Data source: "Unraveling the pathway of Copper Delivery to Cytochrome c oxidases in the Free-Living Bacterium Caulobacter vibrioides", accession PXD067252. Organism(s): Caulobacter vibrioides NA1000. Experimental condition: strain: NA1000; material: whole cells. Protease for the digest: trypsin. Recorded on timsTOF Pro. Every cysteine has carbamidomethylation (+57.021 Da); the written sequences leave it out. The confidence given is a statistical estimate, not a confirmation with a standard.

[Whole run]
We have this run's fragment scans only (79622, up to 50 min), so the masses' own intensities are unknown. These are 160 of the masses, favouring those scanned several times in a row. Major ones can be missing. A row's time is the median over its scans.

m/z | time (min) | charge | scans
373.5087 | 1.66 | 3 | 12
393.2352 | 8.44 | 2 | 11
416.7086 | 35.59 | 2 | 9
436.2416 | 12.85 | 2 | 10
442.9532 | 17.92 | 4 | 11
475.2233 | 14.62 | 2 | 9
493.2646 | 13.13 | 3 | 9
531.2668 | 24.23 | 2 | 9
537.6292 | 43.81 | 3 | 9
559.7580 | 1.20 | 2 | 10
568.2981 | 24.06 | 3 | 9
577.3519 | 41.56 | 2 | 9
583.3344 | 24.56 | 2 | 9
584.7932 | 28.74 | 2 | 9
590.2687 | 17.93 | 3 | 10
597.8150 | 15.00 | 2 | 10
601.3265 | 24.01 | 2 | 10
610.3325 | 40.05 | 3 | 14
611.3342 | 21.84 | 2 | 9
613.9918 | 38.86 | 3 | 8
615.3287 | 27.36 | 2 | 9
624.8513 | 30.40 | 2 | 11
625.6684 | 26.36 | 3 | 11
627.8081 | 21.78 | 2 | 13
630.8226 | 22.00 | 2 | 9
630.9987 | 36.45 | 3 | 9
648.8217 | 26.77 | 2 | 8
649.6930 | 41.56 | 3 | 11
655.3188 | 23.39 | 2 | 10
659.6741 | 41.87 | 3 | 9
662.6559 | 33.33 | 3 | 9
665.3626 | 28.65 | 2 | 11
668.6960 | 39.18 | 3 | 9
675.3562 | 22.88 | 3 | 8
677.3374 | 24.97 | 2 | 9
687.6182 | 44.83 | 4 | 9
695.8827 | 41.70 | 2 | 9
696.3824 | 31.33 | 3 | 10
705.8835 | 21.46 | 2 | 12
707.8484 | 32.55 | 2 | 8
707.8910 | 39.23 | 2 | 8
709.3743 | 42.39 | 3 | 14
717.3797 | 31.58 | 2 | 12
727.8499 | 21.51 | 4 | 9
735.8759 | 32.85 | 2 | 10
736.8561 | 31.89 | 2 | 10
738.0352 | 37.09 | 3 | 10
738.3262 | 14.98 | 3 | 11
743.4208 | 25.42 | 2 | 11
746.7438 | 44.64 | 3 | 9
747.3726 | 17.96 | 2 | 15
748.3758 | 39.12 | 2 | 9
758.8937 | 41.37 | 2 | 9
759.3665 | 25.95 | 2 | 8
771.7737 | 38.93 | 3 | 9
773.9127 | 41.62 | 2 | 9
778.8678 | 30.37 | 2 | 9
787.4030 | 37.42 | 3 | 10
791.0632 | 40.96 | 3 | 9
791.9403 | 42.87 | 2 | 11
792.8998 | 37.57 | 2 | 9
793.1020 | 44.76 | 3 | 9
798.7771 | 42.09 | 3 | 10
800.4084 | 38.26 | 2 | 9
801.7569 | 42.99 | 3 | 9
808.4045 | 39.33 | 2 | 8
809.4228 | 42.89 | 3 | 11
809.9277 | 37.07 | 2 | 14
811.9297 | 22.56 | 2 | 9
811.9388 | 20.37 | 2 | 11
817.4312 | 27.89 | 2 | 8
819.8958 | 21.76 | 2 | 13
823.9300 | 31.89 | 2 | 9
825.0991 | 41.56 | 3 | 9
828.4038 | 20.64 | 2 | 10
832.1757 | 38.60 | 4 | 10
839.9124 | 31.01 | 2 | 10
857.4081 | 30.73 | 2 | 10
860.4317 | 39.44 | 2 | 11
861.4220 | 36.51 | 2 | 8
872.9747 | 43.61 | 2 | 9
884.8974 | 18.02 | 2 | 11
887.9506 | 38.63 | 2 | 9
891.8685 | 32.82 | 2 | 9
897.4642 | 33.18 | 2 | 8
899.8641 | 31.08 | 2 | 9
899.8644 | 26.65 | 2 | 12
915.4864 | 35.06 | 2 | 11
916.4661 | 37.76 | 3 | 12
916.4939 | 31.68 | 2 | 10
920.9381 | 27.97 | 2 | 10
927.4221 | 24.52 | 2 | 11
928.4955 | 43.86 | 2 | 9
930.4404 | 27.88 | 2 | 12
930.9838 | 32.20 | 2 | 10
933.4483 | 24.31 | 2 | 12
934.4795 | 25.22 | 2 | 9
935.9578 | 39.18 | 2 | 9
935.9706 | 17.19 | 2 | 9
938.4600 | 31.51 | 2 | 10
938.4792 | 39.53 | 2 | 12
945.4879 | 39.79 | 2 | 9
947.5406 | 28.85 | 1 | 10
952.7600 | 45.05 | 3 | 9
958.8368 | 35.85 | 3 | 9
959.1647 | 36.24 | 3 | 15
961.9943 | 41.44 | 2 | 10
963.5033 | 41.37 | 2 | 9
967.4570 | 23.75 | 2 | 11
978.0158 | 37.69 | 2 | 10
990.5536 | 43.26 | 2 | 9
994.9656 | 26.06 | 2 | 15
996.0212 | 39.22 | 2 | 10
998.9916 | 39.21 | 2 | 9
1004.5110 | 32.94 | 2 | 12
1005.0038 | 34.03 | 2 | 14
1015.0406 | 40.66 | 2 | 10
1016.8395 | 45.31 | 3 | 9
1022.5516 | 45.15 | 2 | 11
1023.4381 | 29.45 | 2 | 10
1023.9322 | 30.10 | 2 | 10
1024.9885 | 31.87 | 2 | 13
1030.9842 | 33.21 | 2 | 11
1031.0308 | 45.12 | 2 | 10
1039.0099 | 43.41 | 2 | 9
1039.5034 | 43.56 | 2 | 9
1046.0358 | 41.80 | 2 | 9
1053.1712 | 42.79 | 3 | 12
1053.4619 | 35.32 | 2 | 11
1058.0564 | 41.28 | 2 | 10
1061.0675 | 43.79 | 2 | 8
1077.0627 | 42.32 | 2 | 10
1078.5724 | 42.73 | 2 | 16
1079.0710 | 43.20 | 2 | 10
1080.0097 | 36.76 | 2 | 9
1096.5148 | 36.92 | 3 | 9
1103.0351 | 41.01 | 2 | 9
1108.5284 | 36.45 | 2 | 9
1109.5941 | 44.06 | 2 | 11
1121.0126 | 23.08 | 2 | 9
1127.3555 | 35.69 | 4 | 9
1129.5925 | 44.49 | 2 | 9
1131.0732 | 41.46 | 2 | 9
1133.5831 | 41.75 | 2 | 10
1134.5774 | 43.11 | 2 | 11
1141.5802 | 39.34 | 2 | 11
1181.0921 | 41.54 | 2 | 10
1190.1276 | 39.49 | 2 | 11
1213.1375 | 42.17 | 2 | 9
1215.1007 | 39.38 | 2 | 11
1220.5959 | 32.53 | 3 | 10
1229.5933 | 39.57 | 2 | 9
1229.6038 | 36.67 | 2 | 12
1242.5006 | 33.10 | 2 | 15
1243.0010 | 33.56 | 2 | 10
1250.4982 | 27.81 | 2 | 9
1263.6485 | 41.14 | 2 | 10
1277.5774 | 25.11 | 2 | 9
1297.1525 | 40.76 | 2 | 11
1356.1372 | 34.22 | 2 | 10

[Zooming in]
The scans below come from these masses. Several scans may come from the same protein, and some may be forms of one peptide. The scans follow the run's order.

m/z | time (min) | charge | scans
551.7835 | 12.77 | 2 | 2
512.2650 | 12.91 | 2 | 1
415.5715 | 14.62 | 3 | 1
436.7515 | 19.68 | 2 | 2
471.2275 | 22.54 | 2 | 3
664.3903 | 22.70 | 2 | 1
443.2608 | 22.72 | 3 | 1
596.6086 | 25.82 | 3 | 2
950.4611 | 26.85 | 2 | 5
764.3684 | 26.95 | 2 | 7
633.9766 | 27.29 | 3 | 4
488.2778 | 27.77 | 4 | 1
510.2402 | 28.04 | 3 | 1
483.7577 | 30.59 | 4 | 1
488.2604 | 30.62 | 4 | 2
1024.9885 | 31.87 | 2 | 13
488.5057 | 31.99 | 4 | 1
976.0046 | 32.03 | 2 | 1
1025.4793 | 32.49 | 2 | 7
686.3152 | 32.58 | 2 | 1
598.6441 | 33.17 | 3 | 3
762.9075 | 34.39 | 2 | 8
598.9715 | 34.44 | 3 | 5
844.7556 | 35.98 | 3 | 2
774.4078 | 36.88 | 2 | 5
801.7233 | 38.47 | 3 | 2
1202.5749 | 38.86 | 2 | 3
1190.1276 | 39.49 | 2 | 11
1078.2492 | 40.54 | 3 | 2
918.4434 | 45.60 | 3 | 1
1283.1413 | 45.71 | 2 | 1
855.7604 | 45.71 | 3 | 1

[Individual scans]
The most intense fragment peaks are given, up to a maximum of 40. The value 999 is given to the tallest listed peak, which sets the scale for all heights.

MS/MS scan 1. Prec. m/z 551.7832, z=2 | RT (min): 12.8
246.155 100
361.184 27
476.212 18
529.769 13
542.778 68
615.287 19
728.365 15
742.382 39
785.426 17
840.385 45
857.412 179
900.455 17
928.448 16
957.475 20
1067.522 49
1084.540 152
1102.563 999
Possible peptides: {"QGATIRDDAR": 0.90}
Fragment ions:
mz,ion
246.155,y2
361.184,y3
476.212,y4
542.778,precursor-18^2+
615.287,y5-17
728.365,y6-17
742.382,b7
840.385,b8-17
857.412,b8
900.455,y8-17
928.448,b9
957.475,y9-17
1102.563,precursor

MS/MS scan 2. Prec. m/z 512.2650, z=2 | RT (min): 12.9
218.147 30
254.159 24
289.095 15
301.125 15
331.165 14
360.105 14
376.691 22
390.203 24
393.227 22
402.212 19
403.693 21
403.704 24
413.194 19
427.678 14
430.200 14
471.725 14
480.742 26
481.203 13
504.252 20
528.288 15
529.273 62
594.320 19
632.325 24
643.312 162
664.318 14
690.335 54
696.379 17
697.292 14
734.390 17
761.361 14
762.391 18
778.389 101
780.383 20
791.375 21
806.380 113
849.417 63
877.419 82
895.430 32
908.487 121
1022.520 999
Possible peptides: {"DGRTVNYAK": 0.99}
Fragment ions:
mz,ion
218.147,y2
403.693,b7^2+
430.200,b4
529.273,b5
594.320,y5
643.312,b6
806.380,b7
849.417,a8
877.419,b8
908.487,y8

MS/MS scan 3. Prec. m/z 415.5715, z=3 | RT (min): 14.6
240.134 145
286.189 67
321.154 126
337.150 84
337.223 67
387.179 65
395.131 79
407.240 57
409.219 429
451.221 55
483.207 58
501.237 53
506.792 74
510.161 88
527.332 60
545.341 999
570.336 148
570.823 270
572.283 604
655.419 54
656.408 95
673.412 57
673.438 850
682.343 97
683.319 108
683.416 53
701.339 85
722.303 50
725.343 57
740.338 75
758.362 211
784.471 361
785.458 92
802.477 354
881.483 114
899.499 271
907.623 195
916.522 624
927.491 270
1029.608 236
Possible peptides: {"SQLNEKELKR": 0.99}
Fragment ions:
mz,ion
286.189,y2-17
337.223,y5^2+
506.792,y8-17^2+
527.332,y4-18
545.341,y4
570.336,y9-18^2+
570.823,y9-17^2+
655.419,y5-18
656.408,y5-17
673.438,y5
784.471,y6-18
785.458,y6-17
802.477,y6
899.499,y7-17
916.522,y7
1029.608,y8

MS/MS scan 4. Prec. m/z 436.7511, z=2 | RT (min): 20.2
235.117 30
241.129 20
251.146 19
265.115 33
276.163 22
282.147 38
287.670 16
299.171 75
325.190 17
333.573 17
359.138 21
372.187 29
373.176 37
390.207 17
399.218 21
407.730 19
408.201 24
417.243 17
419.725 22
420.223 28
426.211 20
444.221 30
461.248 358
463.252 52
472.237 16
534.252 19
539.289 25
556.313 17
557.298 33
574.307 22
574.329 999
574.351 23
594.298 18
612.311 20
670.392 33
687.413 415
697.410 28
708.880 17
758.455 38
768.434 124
Possible peptides: {"NAILANTR": 0.99}
Fragment ions:
mz,ion
276.163,y2
282.147,b3-17
287.670,y5^2+
299.171,b3
373.176,y3-17
390.207,y3
444.221,y4-17
461.248,y4
556.313,y5-18
557.298,y5-17
574.329,y5
670.392,y6-17
687.413,y6
758.455,y7

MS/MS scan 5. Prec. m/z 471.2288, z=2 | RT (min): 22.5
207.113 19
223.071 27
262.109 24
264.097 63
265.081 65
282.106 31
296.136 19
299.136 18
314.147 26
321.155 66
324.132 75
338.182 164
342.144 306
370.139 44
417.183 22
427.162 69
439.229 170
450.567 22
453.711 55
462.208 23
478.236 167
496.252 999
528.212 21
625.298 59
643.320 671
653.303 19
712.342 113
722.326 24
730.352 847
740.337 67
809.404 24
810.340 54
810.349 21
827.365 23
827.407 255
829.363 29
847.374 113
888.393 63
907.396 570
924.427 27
Possible peptides: {"NPSFGTYR": 0.99}
Fragment ions:
mz,ion
282.106,b3-17
299.136,b3
321.155,y2-17
338.182,y2
439.229,y3
478.236,y4-18
496.252,y4
643.320,y5
712.342,y6-18
730.352,y6
827.407,y7

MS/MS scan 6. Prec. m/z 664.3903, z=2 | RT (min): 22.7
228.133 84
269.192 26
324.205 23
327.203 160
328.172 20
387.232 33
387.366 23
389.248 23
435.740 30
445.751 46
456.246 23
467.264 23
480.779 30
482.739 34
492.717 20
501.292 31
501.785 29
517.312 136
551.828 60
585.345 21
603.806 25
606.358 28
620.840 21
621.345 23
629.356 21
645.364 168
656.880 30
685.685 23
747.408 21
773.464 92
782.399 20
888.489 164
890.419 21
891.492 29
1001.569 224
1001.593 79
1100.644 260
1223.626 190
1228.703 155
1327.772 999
Possible peptides: {"VQVLDKQGATIR": 0.99}
Fragment ions:
mz,ion
228.133,b2
327.203,b3
387.232,y7^2+
389.248,y3
435.740,y8-18^2+
456.246,int(QVLD)
501.292,y9^2+
517.312,y5
645.364,y6
773.464,y7
888.489,y8
1001.569,y9
1100.644,y10
1228.703,y11
1327.772,precursor

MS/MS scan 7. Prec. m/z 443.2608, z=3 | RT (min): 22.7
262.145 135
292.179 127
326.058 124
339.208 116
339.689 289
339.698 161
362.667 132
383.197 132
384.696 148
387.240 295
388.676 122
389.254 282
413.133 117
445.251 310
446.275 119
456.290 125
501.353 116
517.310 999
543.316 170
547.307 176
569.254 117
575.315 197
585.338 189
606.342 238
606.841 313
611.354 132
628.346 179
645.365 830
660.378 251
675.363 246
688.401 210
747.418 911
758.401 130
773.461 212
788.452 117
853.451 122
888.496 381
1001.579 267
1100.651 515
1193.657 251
Same neutral mass as scan 6, at another charge and at about the same time. Shared peaks include scan 6's y3, y5, y6, y7, y7^2+, y8, y9 and y10.
Possible peptides: {"VQVLDKQGATIR": 0.99}
Fragment ions:
mz,ion
387.240,y7^2+
389.254,y3
517.310,y5
606.342,y11-17^2+
606.841,y11-17^2+ isotope
628.346,y6-17
645.365,y6
773.461,y7
888.496,y8
1001.579,y9
1100.651,y10

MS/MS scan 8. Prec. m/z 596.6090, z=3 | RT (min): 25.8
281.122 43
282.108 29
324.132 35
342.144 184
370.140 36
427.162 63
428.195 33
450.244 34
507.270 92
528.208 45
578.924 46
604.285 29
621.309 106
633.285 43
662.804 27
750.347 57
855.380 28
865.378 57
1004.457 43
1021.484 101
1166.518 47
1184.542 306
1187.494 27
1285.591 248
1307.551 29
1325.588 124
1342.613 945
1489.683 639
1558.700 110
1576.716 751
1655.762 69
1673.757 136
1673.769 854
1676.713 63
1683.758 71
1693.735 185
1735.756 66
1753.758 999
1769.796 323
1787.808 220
Against scan 5, the neutral mass is about 846.36 Da heavier. Shifted by that mass: that scan's y2 to 1184.542 (y9 here), y3 to 1285.591 (y10 here), y4 to 1342.613 (y11 here), y5 to 1489.683 (y12 here), y6 to 1576.716 (y13 here).
Possible peptides: {"NPSFGTYRDENGFQR": 0.99}
Fragment ions:
mz,ion
281.122,b3-18
282.108,b3-17
428.195,b4-18
450.244,y3
507.270,y4
621.309,y5
662.804,y11-18^2+
750.347,y6
865.378,y7
1004.457,y8-17
1021.484,y8
1184.542,y9
1285.591,y10
1325.588,y11-17
1342.613,y11
1489.683,y12
1558.700,y13-18
1576.716,y13
1655.762,y14-18
1673.769,y14
1787.808,precursor

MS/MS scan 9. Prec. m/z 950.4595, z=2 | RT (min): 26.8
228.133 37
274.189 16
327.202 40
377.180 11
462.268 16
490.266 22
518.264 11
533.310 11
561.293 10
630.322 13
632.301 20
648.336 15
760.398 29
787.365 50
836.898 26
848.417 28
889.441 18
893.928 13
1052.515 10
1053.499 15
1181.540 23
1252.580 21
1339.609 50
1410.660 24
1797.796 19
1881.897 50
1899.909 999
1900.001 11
Possible peptides: {"LNVYASAEYEKNDEVR": 0.99}
Fragment ions:
mz,ion
228.133,b2
274.189,y2
327.202,b3
377.180,int(NVY)
490.266,b4
518.264,y4
533.310,a5
561.293,b5
630.322,b6-18
632.301,y5
648.336,b6
760.398,y6
787.365,y13^2+
836.898,y14^2+
848.417,b8
889.441,y7
893.928,y15^2+
1052.515,y8
1181.540,y9
1252.580,y10
1339.609,y11
1410.660,y12
1899.909,precursor

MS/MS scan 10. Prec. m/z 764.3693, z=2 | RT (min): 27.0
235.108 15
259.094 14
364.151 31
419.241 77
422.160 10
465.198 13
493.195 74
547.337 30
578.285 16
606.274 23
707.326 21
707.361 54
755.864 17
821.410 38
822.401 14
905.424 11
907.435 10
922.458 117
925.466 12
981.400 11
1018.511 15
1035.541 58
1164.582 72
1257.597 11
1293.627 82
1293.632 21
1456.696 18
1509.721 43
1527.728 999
Possible peptides: {"AYEEITNCKPFR": 0.99}
Fragment ions:
mz,ion
235.108,b2
364.151,b3
419.241,y3
422.160,int(YEE)
465.198,a4
493.195,b4
547.337,y4
578.285,a5
606.274,b5
707.326,b6
707.361,y5
821.410,y6
905.424,y7-17
922.458,y7
981.400,b8
1018.511,y8-17
1035.541,y8
1164.582,y9
1293.627,y10
1456.696,y11
1527.728,precursor

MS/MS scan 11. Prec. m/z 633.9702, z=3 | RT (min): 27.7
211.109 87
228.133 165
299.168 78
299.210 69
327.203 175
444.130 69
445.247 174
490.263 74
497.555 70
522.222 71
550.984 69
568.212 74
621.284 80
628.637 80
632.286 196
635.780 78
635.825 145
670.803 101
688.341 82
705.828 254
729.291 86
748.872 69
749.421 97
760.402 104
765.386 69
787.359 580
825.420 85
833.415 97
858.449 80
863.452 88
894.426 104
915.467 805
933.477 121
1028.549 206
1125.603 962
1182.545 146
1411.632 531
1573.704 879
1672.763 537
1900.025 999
The same neutral mass as scan 9, at another charge. The peaks in common include that scan's b2, b3, b4, y6 and y13^2+.
Possible peptides: {"LNVYASAEYEKNDEVR": 0.90}
Fragment ions:
mz,ion
211.109,b2-17
228.133,b2
299.210,a3
327.203,b3
490.263,b4
705.828,y12^2+
760.402,y6
787.359,y13^2+
1573.704,y13
1672.763,y14

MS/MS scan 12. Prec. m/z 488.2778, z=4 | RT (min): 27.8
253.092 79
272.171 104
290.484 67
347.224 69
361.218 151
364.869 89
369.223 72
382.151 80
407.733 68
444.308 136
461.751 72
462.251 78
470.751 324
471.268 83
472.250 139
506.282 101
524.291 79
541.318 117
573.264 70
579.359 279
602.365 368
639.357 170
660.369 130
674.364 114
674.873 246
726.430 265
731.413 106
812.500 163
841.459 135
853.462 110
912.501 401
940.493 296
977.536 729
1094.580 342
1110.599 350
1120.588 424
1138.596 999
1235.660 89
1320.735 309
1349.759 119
Possible peptides: {"IRRDPTNSPTPLIQVSR": 0.99}
Fragment ions:
mz,ion
361.218,y3
461.751,b8-18^2+
462.251,b8-18^2+ isotope
470.751,b8^2+
471.268,y4-18
472.250,y4-17
524.291,b4-17
541.318,b4
602.365,y5
674.873,b12^2+
731.413,b13^2+
812.500,y7
853.462,b7
912.501,a8
940.493,b8
1110.599,a10
1120.588,b10-18
1138.596,b10
1235.660,b11

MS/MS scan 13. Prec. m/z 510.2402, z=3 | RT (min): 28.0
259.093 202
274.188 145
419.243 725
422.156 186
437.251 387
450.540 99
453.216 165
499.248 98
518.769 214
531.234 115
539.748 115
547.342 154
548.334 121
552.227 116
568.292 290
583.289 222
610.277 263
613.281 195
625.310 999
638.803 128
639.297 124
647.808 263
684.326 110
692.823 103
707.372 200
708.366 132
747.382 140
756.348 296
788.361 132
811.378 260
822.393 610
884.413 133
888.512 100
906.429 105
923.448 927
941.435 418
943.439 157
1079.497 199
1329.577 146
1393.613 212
Against scan 10, the neutral mass is about 0.97 Da heavier. Recurring here: that scan's y3, y4 and y5. Shifted by that mass: scan 10's y6 to 822.393, y7 to 923.448.
Possible peptides: {"AYEEITN[Deamidated]CKPFR": 0.99}
Fragment ions:
mz,ion
419.243,y3
422.156,int(YEE)
453.216,y7-18^2+
518.769,y8^2+
547.342,y4
583.289,y9^2+
638.803,y10-18^2+
639.297,y10-17^2+
647.808,y10^2+
707.372,y5
822.393,y6
906.429,y7-17
923.448,y7

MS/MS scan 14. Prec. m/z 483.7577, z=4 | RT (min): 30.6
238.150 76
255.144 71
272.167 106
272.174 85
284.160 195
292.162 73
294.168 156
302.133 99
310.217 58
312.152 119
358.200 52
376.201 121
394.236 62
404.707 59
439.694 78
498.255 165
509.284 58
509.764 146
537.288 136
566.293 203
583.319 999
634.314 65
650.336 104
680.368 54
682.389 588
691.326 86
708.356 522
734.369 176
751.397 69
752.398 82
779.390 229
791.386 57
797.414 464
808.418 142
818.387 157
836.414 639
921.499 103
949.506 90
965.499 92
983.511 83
Possible peptides: {"RHVGSNGAGLSVDVDT[Dehydrated]IPR": 0.60, "RHVGSNGAGLSVDVD[Dehydrated]TIPR": 0.30}
Localization is not certain.
Fragment ions, taking the likeliest candidate:
mz,ion
255.144,y2-17
272.174,y2
292.162,y5^2+
294.168,b2
302.133,int(SVD)
509.764,b11-18^2+
537.288,b5
566.293,y5-17
583.319,y5
634.314,b6-17
682.389,y6
691.326,b7-17
708.356,b7
751.397,a8
779.390,b8
797.414,y7
808.418,a9
836.414,b9
921.499,a10
949.506,b10
965.499,y9-18
983.511,y9

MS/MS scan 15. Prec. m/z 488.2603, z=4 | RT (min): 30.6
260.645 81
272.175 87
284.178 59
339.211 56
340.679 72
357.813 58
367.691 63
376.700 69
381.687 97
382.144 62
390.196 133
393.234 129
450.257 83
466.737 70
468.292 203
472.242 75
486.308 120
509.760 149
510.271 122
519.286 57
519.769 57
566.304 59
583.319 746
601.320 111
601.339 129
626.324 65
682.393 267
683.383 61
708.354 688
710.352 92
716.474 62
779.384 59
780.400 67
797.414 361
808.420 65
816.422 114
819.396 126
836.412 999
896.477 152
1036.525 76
Possible peptides: {"RHVGSNGAGLSVDVDTIPR": 0.99}
Fragment ions:
mz,ion
272.175,y2
381.687,b8-17^2+
390.196,b8^2+
393.234,b3
450.257,b4
466.737,b10-17^2+
468.292,y4-18
486.308,y4
509.760,b11-18^2+
519.286,b5-18
583.319,y5-18
601.339,y5
682.393,y6-18
683.383,y6-17
708.354,b7
779.384,b8
797.414,y7-18
808.420,a9
819.396,b9-17
836.412,b9
896.477,y8-18
1036.525,b11

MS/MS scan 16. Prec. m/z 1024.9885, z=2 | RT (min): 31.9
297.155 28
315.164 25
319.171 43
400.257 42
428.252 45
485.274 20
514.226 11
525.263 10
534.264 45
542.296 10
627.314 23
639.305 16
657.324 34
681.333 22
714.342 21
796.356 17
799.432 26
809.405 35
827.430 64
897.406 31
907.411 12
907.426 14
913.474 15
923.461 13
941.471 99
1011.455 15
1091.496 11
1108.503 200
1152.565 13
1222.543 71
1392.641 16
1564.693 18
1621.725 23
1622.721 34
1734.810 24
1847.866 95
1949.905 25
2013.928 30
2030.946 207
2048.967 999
Possible peptides: {"VTNIGGDGLNPNTDFSQGSR": 0.99}
Fragment ions:
mz,ion
297.155,b3-18
315.164,b3
319.171,y3
400.257,a4
428.252,b4
485.274,b5
525.263,b6-17
534.264,y5
542.296,b6
639.305,b7-18
657.324,b7
681.333,y6
714.342,b8
796.356,y7
799.432,a9
809.405,b9-18
827.430,b9
897.406,y8
913.474,a10
923.461,b10-18
941.471,b10
1011.455,y9
1091.496,y10-17
1108.503,y10
1152.565,b12
1222.543,y11
1392.641,y13
1564.693,y15
1621.725,y16
1622.721,y16 isotope
1734.810,y17
1949.905,y19
2048.967,precursor

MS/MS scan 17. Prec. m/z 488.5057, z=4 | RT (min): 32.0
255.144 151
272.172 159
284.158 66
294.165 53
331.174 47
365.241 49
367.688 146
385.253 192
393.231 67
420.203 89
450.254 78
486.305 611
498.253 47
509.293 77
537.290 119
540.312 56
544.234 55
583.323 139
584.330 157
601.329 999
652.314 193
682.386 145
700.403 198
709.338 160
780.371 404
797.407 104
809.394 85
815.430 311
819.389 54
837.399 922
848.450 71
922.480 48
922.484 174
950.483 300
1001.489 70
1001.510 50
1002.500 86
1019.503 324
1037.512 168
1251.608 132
Relative to scan 15, the neutral mass is about 0.98 Da heavier. Shared peaks include scan 15's b3, b4, y2, y4 and y5. Shifted by that mass: scan 15's b7 to 709.338, b8 to 780.371, b9 to 837.399, b11 to 1037.512.
Possible peptides: {"RHVGSN[Deamidated]GAGLSVDVDTIPR": 0.98}
Fragment ions:
mz,ion
255.144,y2-17
272.172,y2
294.165,b2
365.241,a3
385.253,y3
393.231,b3
450.254,b4
486.305,y4
509.293,a5
537.290,b5
583.323,y5-18
601.329,y5
652.314,b6
682.386,y6-18
700.403,y6
709.338,b7
780.371,b8
797.407,y7-18
815.430,y7
819.389,b9-18
837.399,b9
922.484,a10
950.483,b10
1001.510,y9
1019.503,b11-18
1037.512,b11
1251.608,b13

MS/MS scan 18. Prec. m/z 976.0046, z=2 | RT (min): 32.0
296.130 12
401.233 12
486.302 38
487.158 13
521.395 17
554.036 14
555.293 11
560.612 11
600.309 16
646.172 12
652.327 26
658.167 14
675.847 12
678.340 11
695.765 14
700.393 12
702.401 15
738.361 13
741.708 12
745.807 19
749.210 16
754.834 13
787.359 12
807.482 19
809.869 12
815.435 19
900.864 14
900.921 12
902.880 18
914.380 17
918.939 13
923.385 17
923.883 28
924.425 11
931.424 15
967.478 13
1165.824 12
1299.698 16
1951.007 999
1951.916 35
The same neutral mass as scan 17, at another charge and at about the same time. Recurring here: scan 17's b6, y4, y6 and y7.
Possible peptides: {"RHVGSN[Deamidated]GAGLSVDVDTIPR": 0.75, "other": 0.25}
Fragment ions:
mz,ion
486.302,y4
652.327,b6
675.847,b14^2+
700.393,y6
815.435,y7
967.478,precursor-17^2+
1299.698,y13
1951.007,precursor

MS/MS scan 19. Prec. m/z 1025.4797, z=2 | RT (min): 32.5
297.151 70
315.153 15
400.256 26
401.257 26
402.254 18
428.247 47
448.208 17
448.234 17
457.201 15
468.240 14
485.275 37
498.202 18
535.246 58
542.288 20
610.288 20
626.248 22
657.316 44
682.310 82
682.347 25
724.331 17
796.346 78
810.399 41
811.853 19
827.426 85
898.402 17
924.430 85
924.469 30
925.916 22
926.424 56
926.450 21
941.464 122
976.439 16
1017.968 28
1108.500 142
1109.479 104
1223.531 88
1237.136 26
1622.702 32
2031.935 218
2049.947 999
Against scan 16, the neutral mass is about 0.98 Da heavier. Shared peaks include that scan's b4, b5, b6, b7, b9 and b10. Shifted by that mass: that scan's y5 to 535.246, y6 to 682.310, y8 to 898.402, y10 to 1109.479, y11 to 1223.531.
Possible peptides: {"VTNIGGDGLNPNTDFSQ[Deamidated]GSR": 0.95}
Fragment ions:
mz,ion
297.151,b3-18
400.256,a4
428.247,b4
448.208,y4
468.240,b5-17
485.275,b5
535.246,y5
542.288,b6
657.316,b7
682.310,y6
810.399,b9-17
811.853,y16^2+
827.426,b9
898.402,y8
924.430,b10-17
941.464,b10
1109.479,y10
1223.531,y11
1622.702,y16
2049.947,precursor

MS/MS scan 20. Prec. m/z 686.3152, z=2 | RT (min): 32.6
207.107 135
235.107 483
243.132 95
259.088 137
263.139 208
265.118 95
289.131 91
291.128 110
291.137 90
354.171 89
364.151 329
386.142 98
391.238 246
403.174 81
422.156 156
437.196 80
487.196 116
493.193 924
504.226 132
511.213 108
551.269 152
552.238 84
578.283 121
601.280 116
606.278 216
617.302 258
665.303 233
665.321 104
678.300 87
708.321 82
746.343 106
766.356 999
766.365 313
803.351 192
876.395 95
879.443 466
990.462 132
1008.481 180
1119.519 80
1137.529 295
Compared with scan 10, this peptide measures about 156.11 Da lighter. The peaks in common include that scan's b2, b3, b4 and b5. Shifted by that mass: scan 10's y3 to 263.139 (y2 here), y4 to 391.238 (y3 here), y6 to 665.303 (y5 here), y7 to 766.356 (y6 here), y8 to 879.443 (y7 here).
Possible peptides: {"AYEEITNCKPF": 0.99}
Fragment ions:
mz,ion
235.107,b2
243.132,int(EI)
263.139,y2
289.131,int(CK)
364.151,b3
391.238,y3
403.174,int(NCK)
422.156,int(YEE)
493.193,b4
504.226,int(TNCK)
551.269,y4
578.283,a5
606.278,b5
665.303,y5
766.356,y6
803.351,b7-18
879.443,y7
990.462,y8-18
1008.481,y8
1119.519,y9-18
1137.529,y9

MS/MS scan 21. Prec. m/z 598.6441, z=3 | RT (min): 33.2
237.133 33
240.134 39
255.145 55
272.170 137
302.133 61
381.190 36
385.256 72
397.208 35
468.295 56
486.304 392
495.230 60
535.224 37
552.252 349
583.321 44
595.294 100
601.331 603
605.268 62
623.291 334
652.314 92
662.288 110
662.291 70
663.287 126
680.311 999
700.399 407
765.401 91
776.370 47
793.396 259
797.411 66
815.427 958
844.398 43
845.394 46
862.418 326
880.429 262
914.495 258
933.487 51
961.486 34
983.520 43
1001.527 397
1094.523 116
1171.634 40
Compared with scan 15, this peptide measures about 156.10 Da lighter. Recurring here: that scan's y2, y4 and y5. Shifted by that mass: that scan's b3 to 237.133 (b2 here), b7 to 552.252 (b6 here), b8 to 623.291 (b7 here), b9 to 680.311 (b8 here), b11 to 880.429 (b10 here).
Possible peptides: {"HVGSNGAGLSVDVDTIPR": 0.99}
Fragment ions:
mz,ion
237.133,b2
255.145,y2-17
272.170,y2
302.133,int(SVD)
381.190,b4
385.256,y3
468.295,y4-18
486.304,y4
495.230,b5
535.224,b6-17
552.252,b6
583.321,y5-18
595.294,a7
601.331,y5
623.291,b7
652.314,a8
663.287,b8-17
680.311,b8
700.399,y6
765.401,a9
776.370,b9-17
793.396,b9
797.411,y7-18
815.427,y7
862.418,b10-18
880.429,b10
914.495,y8
961.486,b11-18
983.520,y9-18
1001.527,y9
1094.523,b12
1171.634,y11

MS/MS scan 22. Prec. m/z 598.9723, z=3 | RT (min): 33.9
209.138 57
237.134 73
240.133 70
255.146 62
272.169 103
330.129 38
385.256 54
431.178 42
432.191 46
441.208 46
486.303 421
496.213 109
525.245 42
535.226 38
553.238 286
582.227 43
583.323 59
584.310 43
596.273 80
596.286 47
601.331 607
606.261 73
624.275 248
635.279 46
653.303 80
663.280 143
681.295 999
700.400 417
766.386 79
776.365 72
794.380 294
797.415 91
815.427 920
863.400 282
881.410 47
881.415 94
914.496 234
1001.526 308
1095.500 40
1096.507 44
Possible peptides: {"HVGS[Dehydrated]SSGSLSVDVDTIPR": 0.30, "HVGSS[Dehydrated]SGSLSVDVDTIPR": 0.30, "HVGSSS[Dehydrated]GSLSVDVDTIPR": 0.15, "HVGSSSGS[Dehydrated]LSVDVDTIPR": 0.15}
Localization is not certain.
Fragment ions, taking the likeliest candidate:
mz,ion
209.138,a2
237.134,b2
255.146,y2-17
272.169,y2
330.129,int(DVD)
385.256,y3
431.178,int(DVDT)
441.208,b10^2+
486.303,y4
583.323,y5-18
584.310,y5-17
601.331,y5
653.303,a8
663.280,b8-18
681.295,b8
700.400,y6
766.386,a9
776.365,b9-18
794.380,b9
797.415,y7-18
815.427,y7
863.400,b10-18
881.410,b10
914.496,y8
1001.526,y9
1095.500,b12
1096.507,b12 isotope

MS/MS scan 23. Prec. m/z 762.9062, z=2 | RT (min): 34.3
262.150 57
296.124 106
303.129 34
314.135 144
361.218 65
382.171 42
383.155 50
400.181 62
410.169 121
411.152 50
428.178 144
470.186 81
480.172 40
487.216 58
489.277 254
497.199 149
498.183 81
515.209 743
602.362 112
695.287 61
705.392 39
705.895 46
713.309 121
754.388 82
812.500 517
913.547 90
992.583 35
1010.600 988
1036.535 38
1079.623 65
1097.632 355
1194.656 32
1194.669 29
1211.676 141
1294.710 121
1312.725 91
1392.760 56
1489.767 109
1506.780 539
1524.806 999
Relative to scan 12, the neutral mass is about 425.28 Da lighter. The peaks in common include scan 12's y3, y5 and y7. Moved by the same mass: scan 12's b7 to 428.178 (b4 here), b8 to 515.209 (b5 here), b10 to 713.309 (b7 here).
Possible peptides: {"DPTNSPTPLIQVSR": 0.99}
Fragment ions:
mz,ion
262.150,y2
296.124,b3-18
303.129,int(TNS)
314.135,b3
361.218,y3
400.181,a4
410.169,b4-18
411.152,b4-17
428.178,b4
487.216,a5
489.277,y4
497.199,b5-18
498.183,b5-17
515.209,b5
602.362,y5
705.392,y13^2+
705.895,y13^2+ isotope
713.309,b7
754.388,precursor-17^2+
812.500,y7
913.547,y8
992.583,y9-18
1010.600,y9
1036.535,b10
1079.623,y10-18
1097.632,y10
1194.656,y11-17
1211.676,y11
1294.710,y12-18
1312.725,y12
1392.760,y13-17
1524.806,precursor

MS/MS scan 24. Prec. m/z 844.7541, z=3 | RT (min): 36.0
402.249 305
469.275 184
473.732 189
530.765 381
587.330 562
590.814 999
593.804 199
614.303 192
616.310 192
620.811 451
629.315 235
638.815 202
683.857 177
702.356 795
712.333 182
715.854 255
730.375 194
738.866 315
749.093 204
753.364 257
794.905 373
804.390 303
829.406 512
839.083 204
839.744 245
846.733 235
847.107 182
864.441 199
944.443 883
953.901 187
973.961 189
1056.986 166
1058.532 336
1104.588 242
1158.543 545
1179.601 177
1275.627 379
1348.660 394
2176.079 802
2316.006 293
Possible peptides: {"KNFDGLEVDGTVAQINQDGQLNR via the M+1 peak": 0.75, "KNFDGLEVDGTVAQ[Deamidated]INQDGQLNR": 0.05, "other": 0.20}
Either deamidation, or the instrument picked a heavier isotope.
Fragment ions, taking the likeliest candidate:
mz,ion
402.249,y3
587.330,y5
629.315,b12-18^2+
702.356,y6
804.390,b7
864.441,y16^2+
1158.543,b11-18
1275.627,b12

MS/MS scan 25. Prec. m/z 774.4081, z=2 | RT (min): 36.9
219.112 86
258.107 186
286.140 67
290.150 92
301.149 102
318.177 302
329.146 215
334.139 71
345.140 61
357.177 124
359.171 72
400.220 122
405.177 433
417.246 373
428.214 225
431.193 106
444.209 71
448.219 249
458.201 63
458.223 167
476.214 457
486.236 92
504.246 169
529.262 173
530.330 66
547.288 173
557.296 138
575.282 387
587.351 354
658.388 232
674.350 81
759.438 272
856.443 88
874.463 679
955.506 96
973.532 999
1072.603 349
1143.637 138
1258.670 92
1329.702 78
Possible peptides: {"FAADAVVDTAGIVNGK": 0.99}
Fragment ions:
mz,ion
219.112,b2
258.107,int(AAD)
286.140,int(DAV)
290.150,b3
301.149,y3-17
318.177,y3
329.146,int(AADA)
345.140,int(DTAG)
357.177,int(ADAV)
400.220,y4-17
405.177,b4
417.246,y4
448.219,a5
458.201,b5-18
476.214,b5
530.330,y5
547.288,a6
575.282,b6
587.351,y6
658.388,y7
674.350,b7
759.438,y8
874.463,y9
973.532,y10
1072.603,y11
1143.637,y12
1258.670,y13
1329.702,y14

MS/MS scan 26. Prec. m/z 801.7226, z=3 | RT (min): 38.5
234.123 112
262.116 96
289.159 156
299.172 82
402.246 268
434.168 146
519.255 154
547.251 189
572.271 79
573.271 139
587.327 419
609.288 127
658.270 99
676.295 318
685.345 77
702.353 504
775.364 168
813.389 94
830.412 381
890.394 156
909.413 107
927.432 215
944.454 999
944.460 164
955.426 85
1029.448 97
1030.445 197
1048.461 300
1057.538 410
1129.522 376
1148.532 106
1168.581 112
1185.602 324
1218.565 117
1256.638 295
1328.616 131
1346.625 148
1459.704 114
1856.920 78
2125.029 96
Possible peptides: {"NFDGLEVDGTVAQINQDGQLNR": 0.99}
Fragment ions:
mz,ion
234.123,a2
262.116,b2
289.159,y2
299.172,int(VAQ)
402.246,y3
434.168,b4
519.255,a5
547.251,b5
587.327,y5
676.295,b6
702.353,y6
775.364,b7
813.389,y7-17
830.412,y7
890.394,b8
927.432,y8-17
944.454,y8
1030.445,b10-18
1048.461,b10
1057.538,y9
1129.522,b11-18
1168.581,y10-17
1185.602,y10
1218.565,b12
1256.638,y11
1328.616,b13-18
1346.625,b13
1459.704,b14
1856.920,y17
2125.029,y20-17

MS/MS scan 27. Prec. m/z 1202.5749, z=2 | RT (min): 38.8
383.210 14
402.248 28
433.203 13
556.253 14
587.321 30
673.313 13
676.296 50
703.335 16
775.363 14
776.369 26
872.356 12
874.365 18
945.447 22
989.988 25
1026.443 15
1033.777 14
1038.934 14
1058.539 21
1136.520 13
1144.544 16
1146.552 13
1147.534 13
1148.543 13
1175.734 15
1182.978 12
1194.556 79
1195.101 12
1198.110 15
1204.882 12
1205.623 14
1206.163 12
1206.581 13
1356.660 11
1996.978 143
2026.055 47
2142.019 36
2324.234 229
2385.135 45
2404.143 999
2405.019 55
Possible peptides: {"NFDGLEVDGTVAQINQDGQ[Deamidated]LNR": 0.30, "NFDGLEVDGTVAQIN[Deamidated]QDGQLNR": 0.30, "NFDGLEVDGTVAQINQ[Deamidated]DGQLNR": 0.20, "other": 0.20}
Localization is not certain.
Fragment ions, taking the likeliest candidate:
mz,ion
402.248,y3
676.296,b6
703.335,y6
775.363,b7
945.447,y8
1058.539,y9
1147.534,b11
1148.543,b11 isotope
1356.660,y12
2404.143,precursor

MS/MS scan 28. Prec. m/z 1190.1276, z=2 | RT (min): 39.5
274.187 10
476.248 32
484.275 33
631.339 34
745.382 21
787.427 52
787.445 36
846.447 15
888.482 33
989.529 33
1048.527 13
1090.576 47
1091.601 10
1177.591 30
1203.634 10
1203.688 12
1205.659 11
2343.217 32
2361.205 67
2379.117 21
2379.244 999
Possible peptides: {"TPITAFNTTTGAITTTPTISDVR": 0.99}
Fragment ions:
mz,ion
274.187,y2
476.248,y4
484.275,b5
631.339,b6
745.382,b7
787.427,y7
846.447,b8
888.482,y8
989.529,y9
1048.527,b10
1090.576,y10
1203.634,y11
2379.244,precursor

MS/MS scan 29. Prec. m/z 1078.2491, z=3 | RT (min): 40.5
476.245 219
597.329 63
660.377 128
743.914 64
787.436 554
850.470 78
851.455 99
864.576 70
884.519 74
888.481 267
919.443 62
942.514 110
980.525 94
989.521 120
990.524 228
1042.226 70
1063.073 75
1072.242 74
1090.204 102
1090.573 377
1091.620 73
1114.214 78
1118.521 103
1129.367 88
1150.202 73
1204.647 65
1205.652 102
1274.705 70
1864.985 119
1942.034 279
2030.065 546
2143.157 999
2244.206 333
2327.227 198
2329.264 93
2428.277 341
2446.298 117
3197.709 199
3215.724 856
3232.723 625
Compared with scan 28, the neutral mass is about 853.48 Da heavier. Recurring here: that scan's y4, y7, y8, y9 and y10.
Possible peptides: {"NAILANTRTPITAFNTTTGAITTTPTISDVR": 0.90}
Fragment ions:
mz,ion
476.245,y4
597.329,b6
660.377,b13-18^2+
787.436,y7
850.470,b16^2+
888.481,y8
942.514,b18-18^2+
989.521,y9
1063.073,b21-18^2+
1072.242,precursor-18^3+
1090.573,y10
1274.705,y12
1942.034,b19-17
2030.065,b20
2143.157,b21
2244.206,b22
2327.227,b23-18
2428.277,b24-18
2446.298,b24
3232.723,precursor

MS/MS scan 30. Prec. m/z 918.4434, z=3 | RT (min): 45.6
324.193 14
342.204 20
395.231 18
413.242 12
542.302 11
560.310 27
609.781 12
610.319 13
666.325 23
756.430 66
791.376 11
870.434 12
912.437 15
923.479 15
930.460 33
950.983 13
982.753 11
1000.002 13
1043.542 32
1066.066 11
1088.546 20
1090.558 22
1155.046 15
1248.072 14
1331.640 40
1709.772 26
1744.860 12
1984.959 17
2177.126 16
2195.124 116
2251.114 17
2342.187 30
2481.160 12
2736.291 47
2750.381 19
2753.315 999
Possible peptides: {"GSKDDFGFIHNLSYELGYTYGELK": 0.90}
Fragment ions:
mz,ion
609.781,b11^2+
666.325,b12^2+
791.376,b14^2+
912.437,b16^2+
930.460,y8
1043.542,y9
1331.640,b12
2251.114,y19
2481.160,y21
2753.315,precursor
Probable second peptide in the scan: EVIAFPLNQQGQDLLM[Oxidation]NAPANVLDK, 3+, precursor 918.81. Ions: b3 342.204, b4 413.242, b5 560.310, y7 756.430, y10 1088.546, y20 2195.124, y21 2342.187

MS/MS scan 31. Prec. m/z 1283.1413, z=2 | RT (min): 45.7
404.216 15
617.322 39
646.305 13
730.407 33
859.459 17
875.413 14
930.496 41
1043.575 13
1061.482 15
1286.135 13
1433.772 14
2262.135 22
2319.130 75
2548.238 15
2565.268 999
Possible peptides: {"VFGPGGMTQDAANYLLAEINVQEK": 0.99}
Fragment ions:
mz,ion
404.216,y3
617.322,y5
646.305,b7
730.407,y6
859.459,y7
875.413,b9
930.496,y8
1043.575,y9
1061.482,b11
1433.772,y12
2262.135,y21
2319.130,y22
2565.268,precursor

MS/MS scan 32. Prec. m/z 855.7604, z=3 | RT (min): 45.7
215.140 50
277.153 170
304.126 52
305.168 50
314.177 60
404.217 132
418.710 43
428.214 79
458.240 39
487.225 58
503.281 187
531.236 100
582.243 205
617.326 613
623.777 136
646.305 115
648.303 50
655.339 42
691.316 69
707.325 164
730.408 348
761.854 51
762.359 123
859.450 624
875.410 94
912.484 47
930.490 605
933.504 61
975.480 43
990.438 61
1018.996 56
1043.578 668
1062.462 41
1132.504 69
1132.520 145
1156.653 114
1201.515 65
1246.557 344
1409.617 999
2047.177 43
Same neutral mass as scan 31, at another charge and at about the same time. Shared peaks include that scan's b7, b9, y3, y5, y6, y7, y8 and y9.
Possible peptides: {"VFGPGGMTQDAANYLLAEINVQEK": 0.99}
Fragment ions:
mz,ion
277.153,int(YL)
404.217,y3
428.214,int(AEIN)
458.240,b5
503.281,y4
617.326,y5
646.305,b7
730.408,y6
859.450,y7
875.410,b9
912.484,y8-18
930.490,y8
990.438,b10
1043.578,y9
1132.504,b12
1156.653,y10
1246.557,b13
1409.617,b14

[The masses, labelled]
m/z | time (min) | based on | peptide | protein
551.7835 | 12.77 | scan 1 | QGATIRDDAR | chvT
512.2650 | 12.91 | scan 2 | DGRTVNYAK | chvT
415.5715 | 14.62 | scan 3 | SQLNEKELKR | chvT
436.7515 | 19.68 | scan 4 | NAILANTR | chvT
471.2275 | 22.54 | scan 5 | NPSFGTYR | chvT
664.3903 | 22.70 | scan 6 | VQVLDKQGATIR | chvT
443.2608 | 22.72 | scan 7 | VQVLDKQGATIR | chvT
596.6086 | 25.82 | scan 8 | NPSFGTYRDENGFQR | chvT
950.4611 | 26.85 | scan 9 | LNVYASAEYEKNDEVR | chvT
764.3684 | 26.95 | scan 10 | AYEEITNCKPFR | chvT
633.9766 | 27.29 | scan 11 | LNVYASAEYEKNDEVR | chvT
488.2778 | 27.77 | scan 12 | IRRDPTNSPTPLIQVSR | chvT
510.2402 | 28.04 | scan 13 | AYEEITN[Deamidated]CKPFR | chvT
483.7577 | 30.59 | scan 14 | RHVGSNGAGLSVDVDT[Dehydrated]IPR (site uncertain) | chvT
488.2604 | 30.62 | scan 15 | RHVGSNGAGLSVDVDTIPR | chvT
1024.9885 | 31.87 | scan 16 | VTNIGGDGLNPNTDFSQGSR | chvT
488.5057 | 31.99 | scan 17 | RHVGSN[Deamidated]GAGLSVDVDTIPR | chvT
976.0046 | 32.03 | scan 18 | RHVGSN[Deamidated]GAGLSVDVDTIPR (uncertain) | chvT, if the peptide is right
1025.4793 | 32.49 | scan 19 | VTNIGGDGLNPNTDFSQ[Deamidated]GSR | chvT
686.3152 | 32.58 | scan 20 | AYEEITNCKPF | chvT
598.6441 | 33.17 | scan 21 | HVGSNGAGLSVDVDTIPR | chvT
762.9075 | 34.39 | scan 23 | DPTNSPTPLIQVSR | chvT
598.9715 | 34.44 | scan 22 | HVGS[Dehydrated]SSGSLSVDVDTIPR (site uncertain) | a variant or close relative of chvT
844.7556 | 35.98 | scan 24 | KNFDGLEVDGTVAQINQDGQLNR via the M+1 peak (uncertain) | chvT, if the peptide is right
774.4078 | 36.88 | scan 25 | FAADAVVDTAGIVNGK | chvT
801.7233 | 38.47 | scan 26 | NFDGLEVDGTVAQINQDGQLNR | chvT
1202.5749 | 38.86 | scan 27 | NFDGLEVDGTVAQINQDGQ[Deamidated]LNR (only a guess) | chvT, if the peptide is right
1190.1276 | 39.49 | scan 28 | TPITAFNTTTGAITTTPTISDVR | chvT
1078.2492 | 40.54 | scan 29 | NAILANTRTPITAFNTTTGAITTTPTISDVR | chvT
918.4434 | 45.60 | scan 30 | GSKDDFGFIHNLSYELGYTYGELK | chvT
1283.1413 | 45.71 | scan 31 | VFGPGGMTQDAANYLLAEINVQEK | chvT
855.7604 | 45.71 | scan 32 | VFGPGGMTQDAANYLLAEINVQEK | chvT

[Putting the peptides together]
- Scans 1, 2, 3, 4, 5, 6, 7, 8, 9, 10, 11, 12, 13, 14, 15, 16, 17, 19, 20, 21, 22, 23, 25, 26, 28, 29, 30, 31 and 32: 22 peptides of TonB-dependent outer membrane receptor ChvT (chvT, A0A0H3CCA6) or of its close relatives. Scans 18, 24 and 27 may belong here too.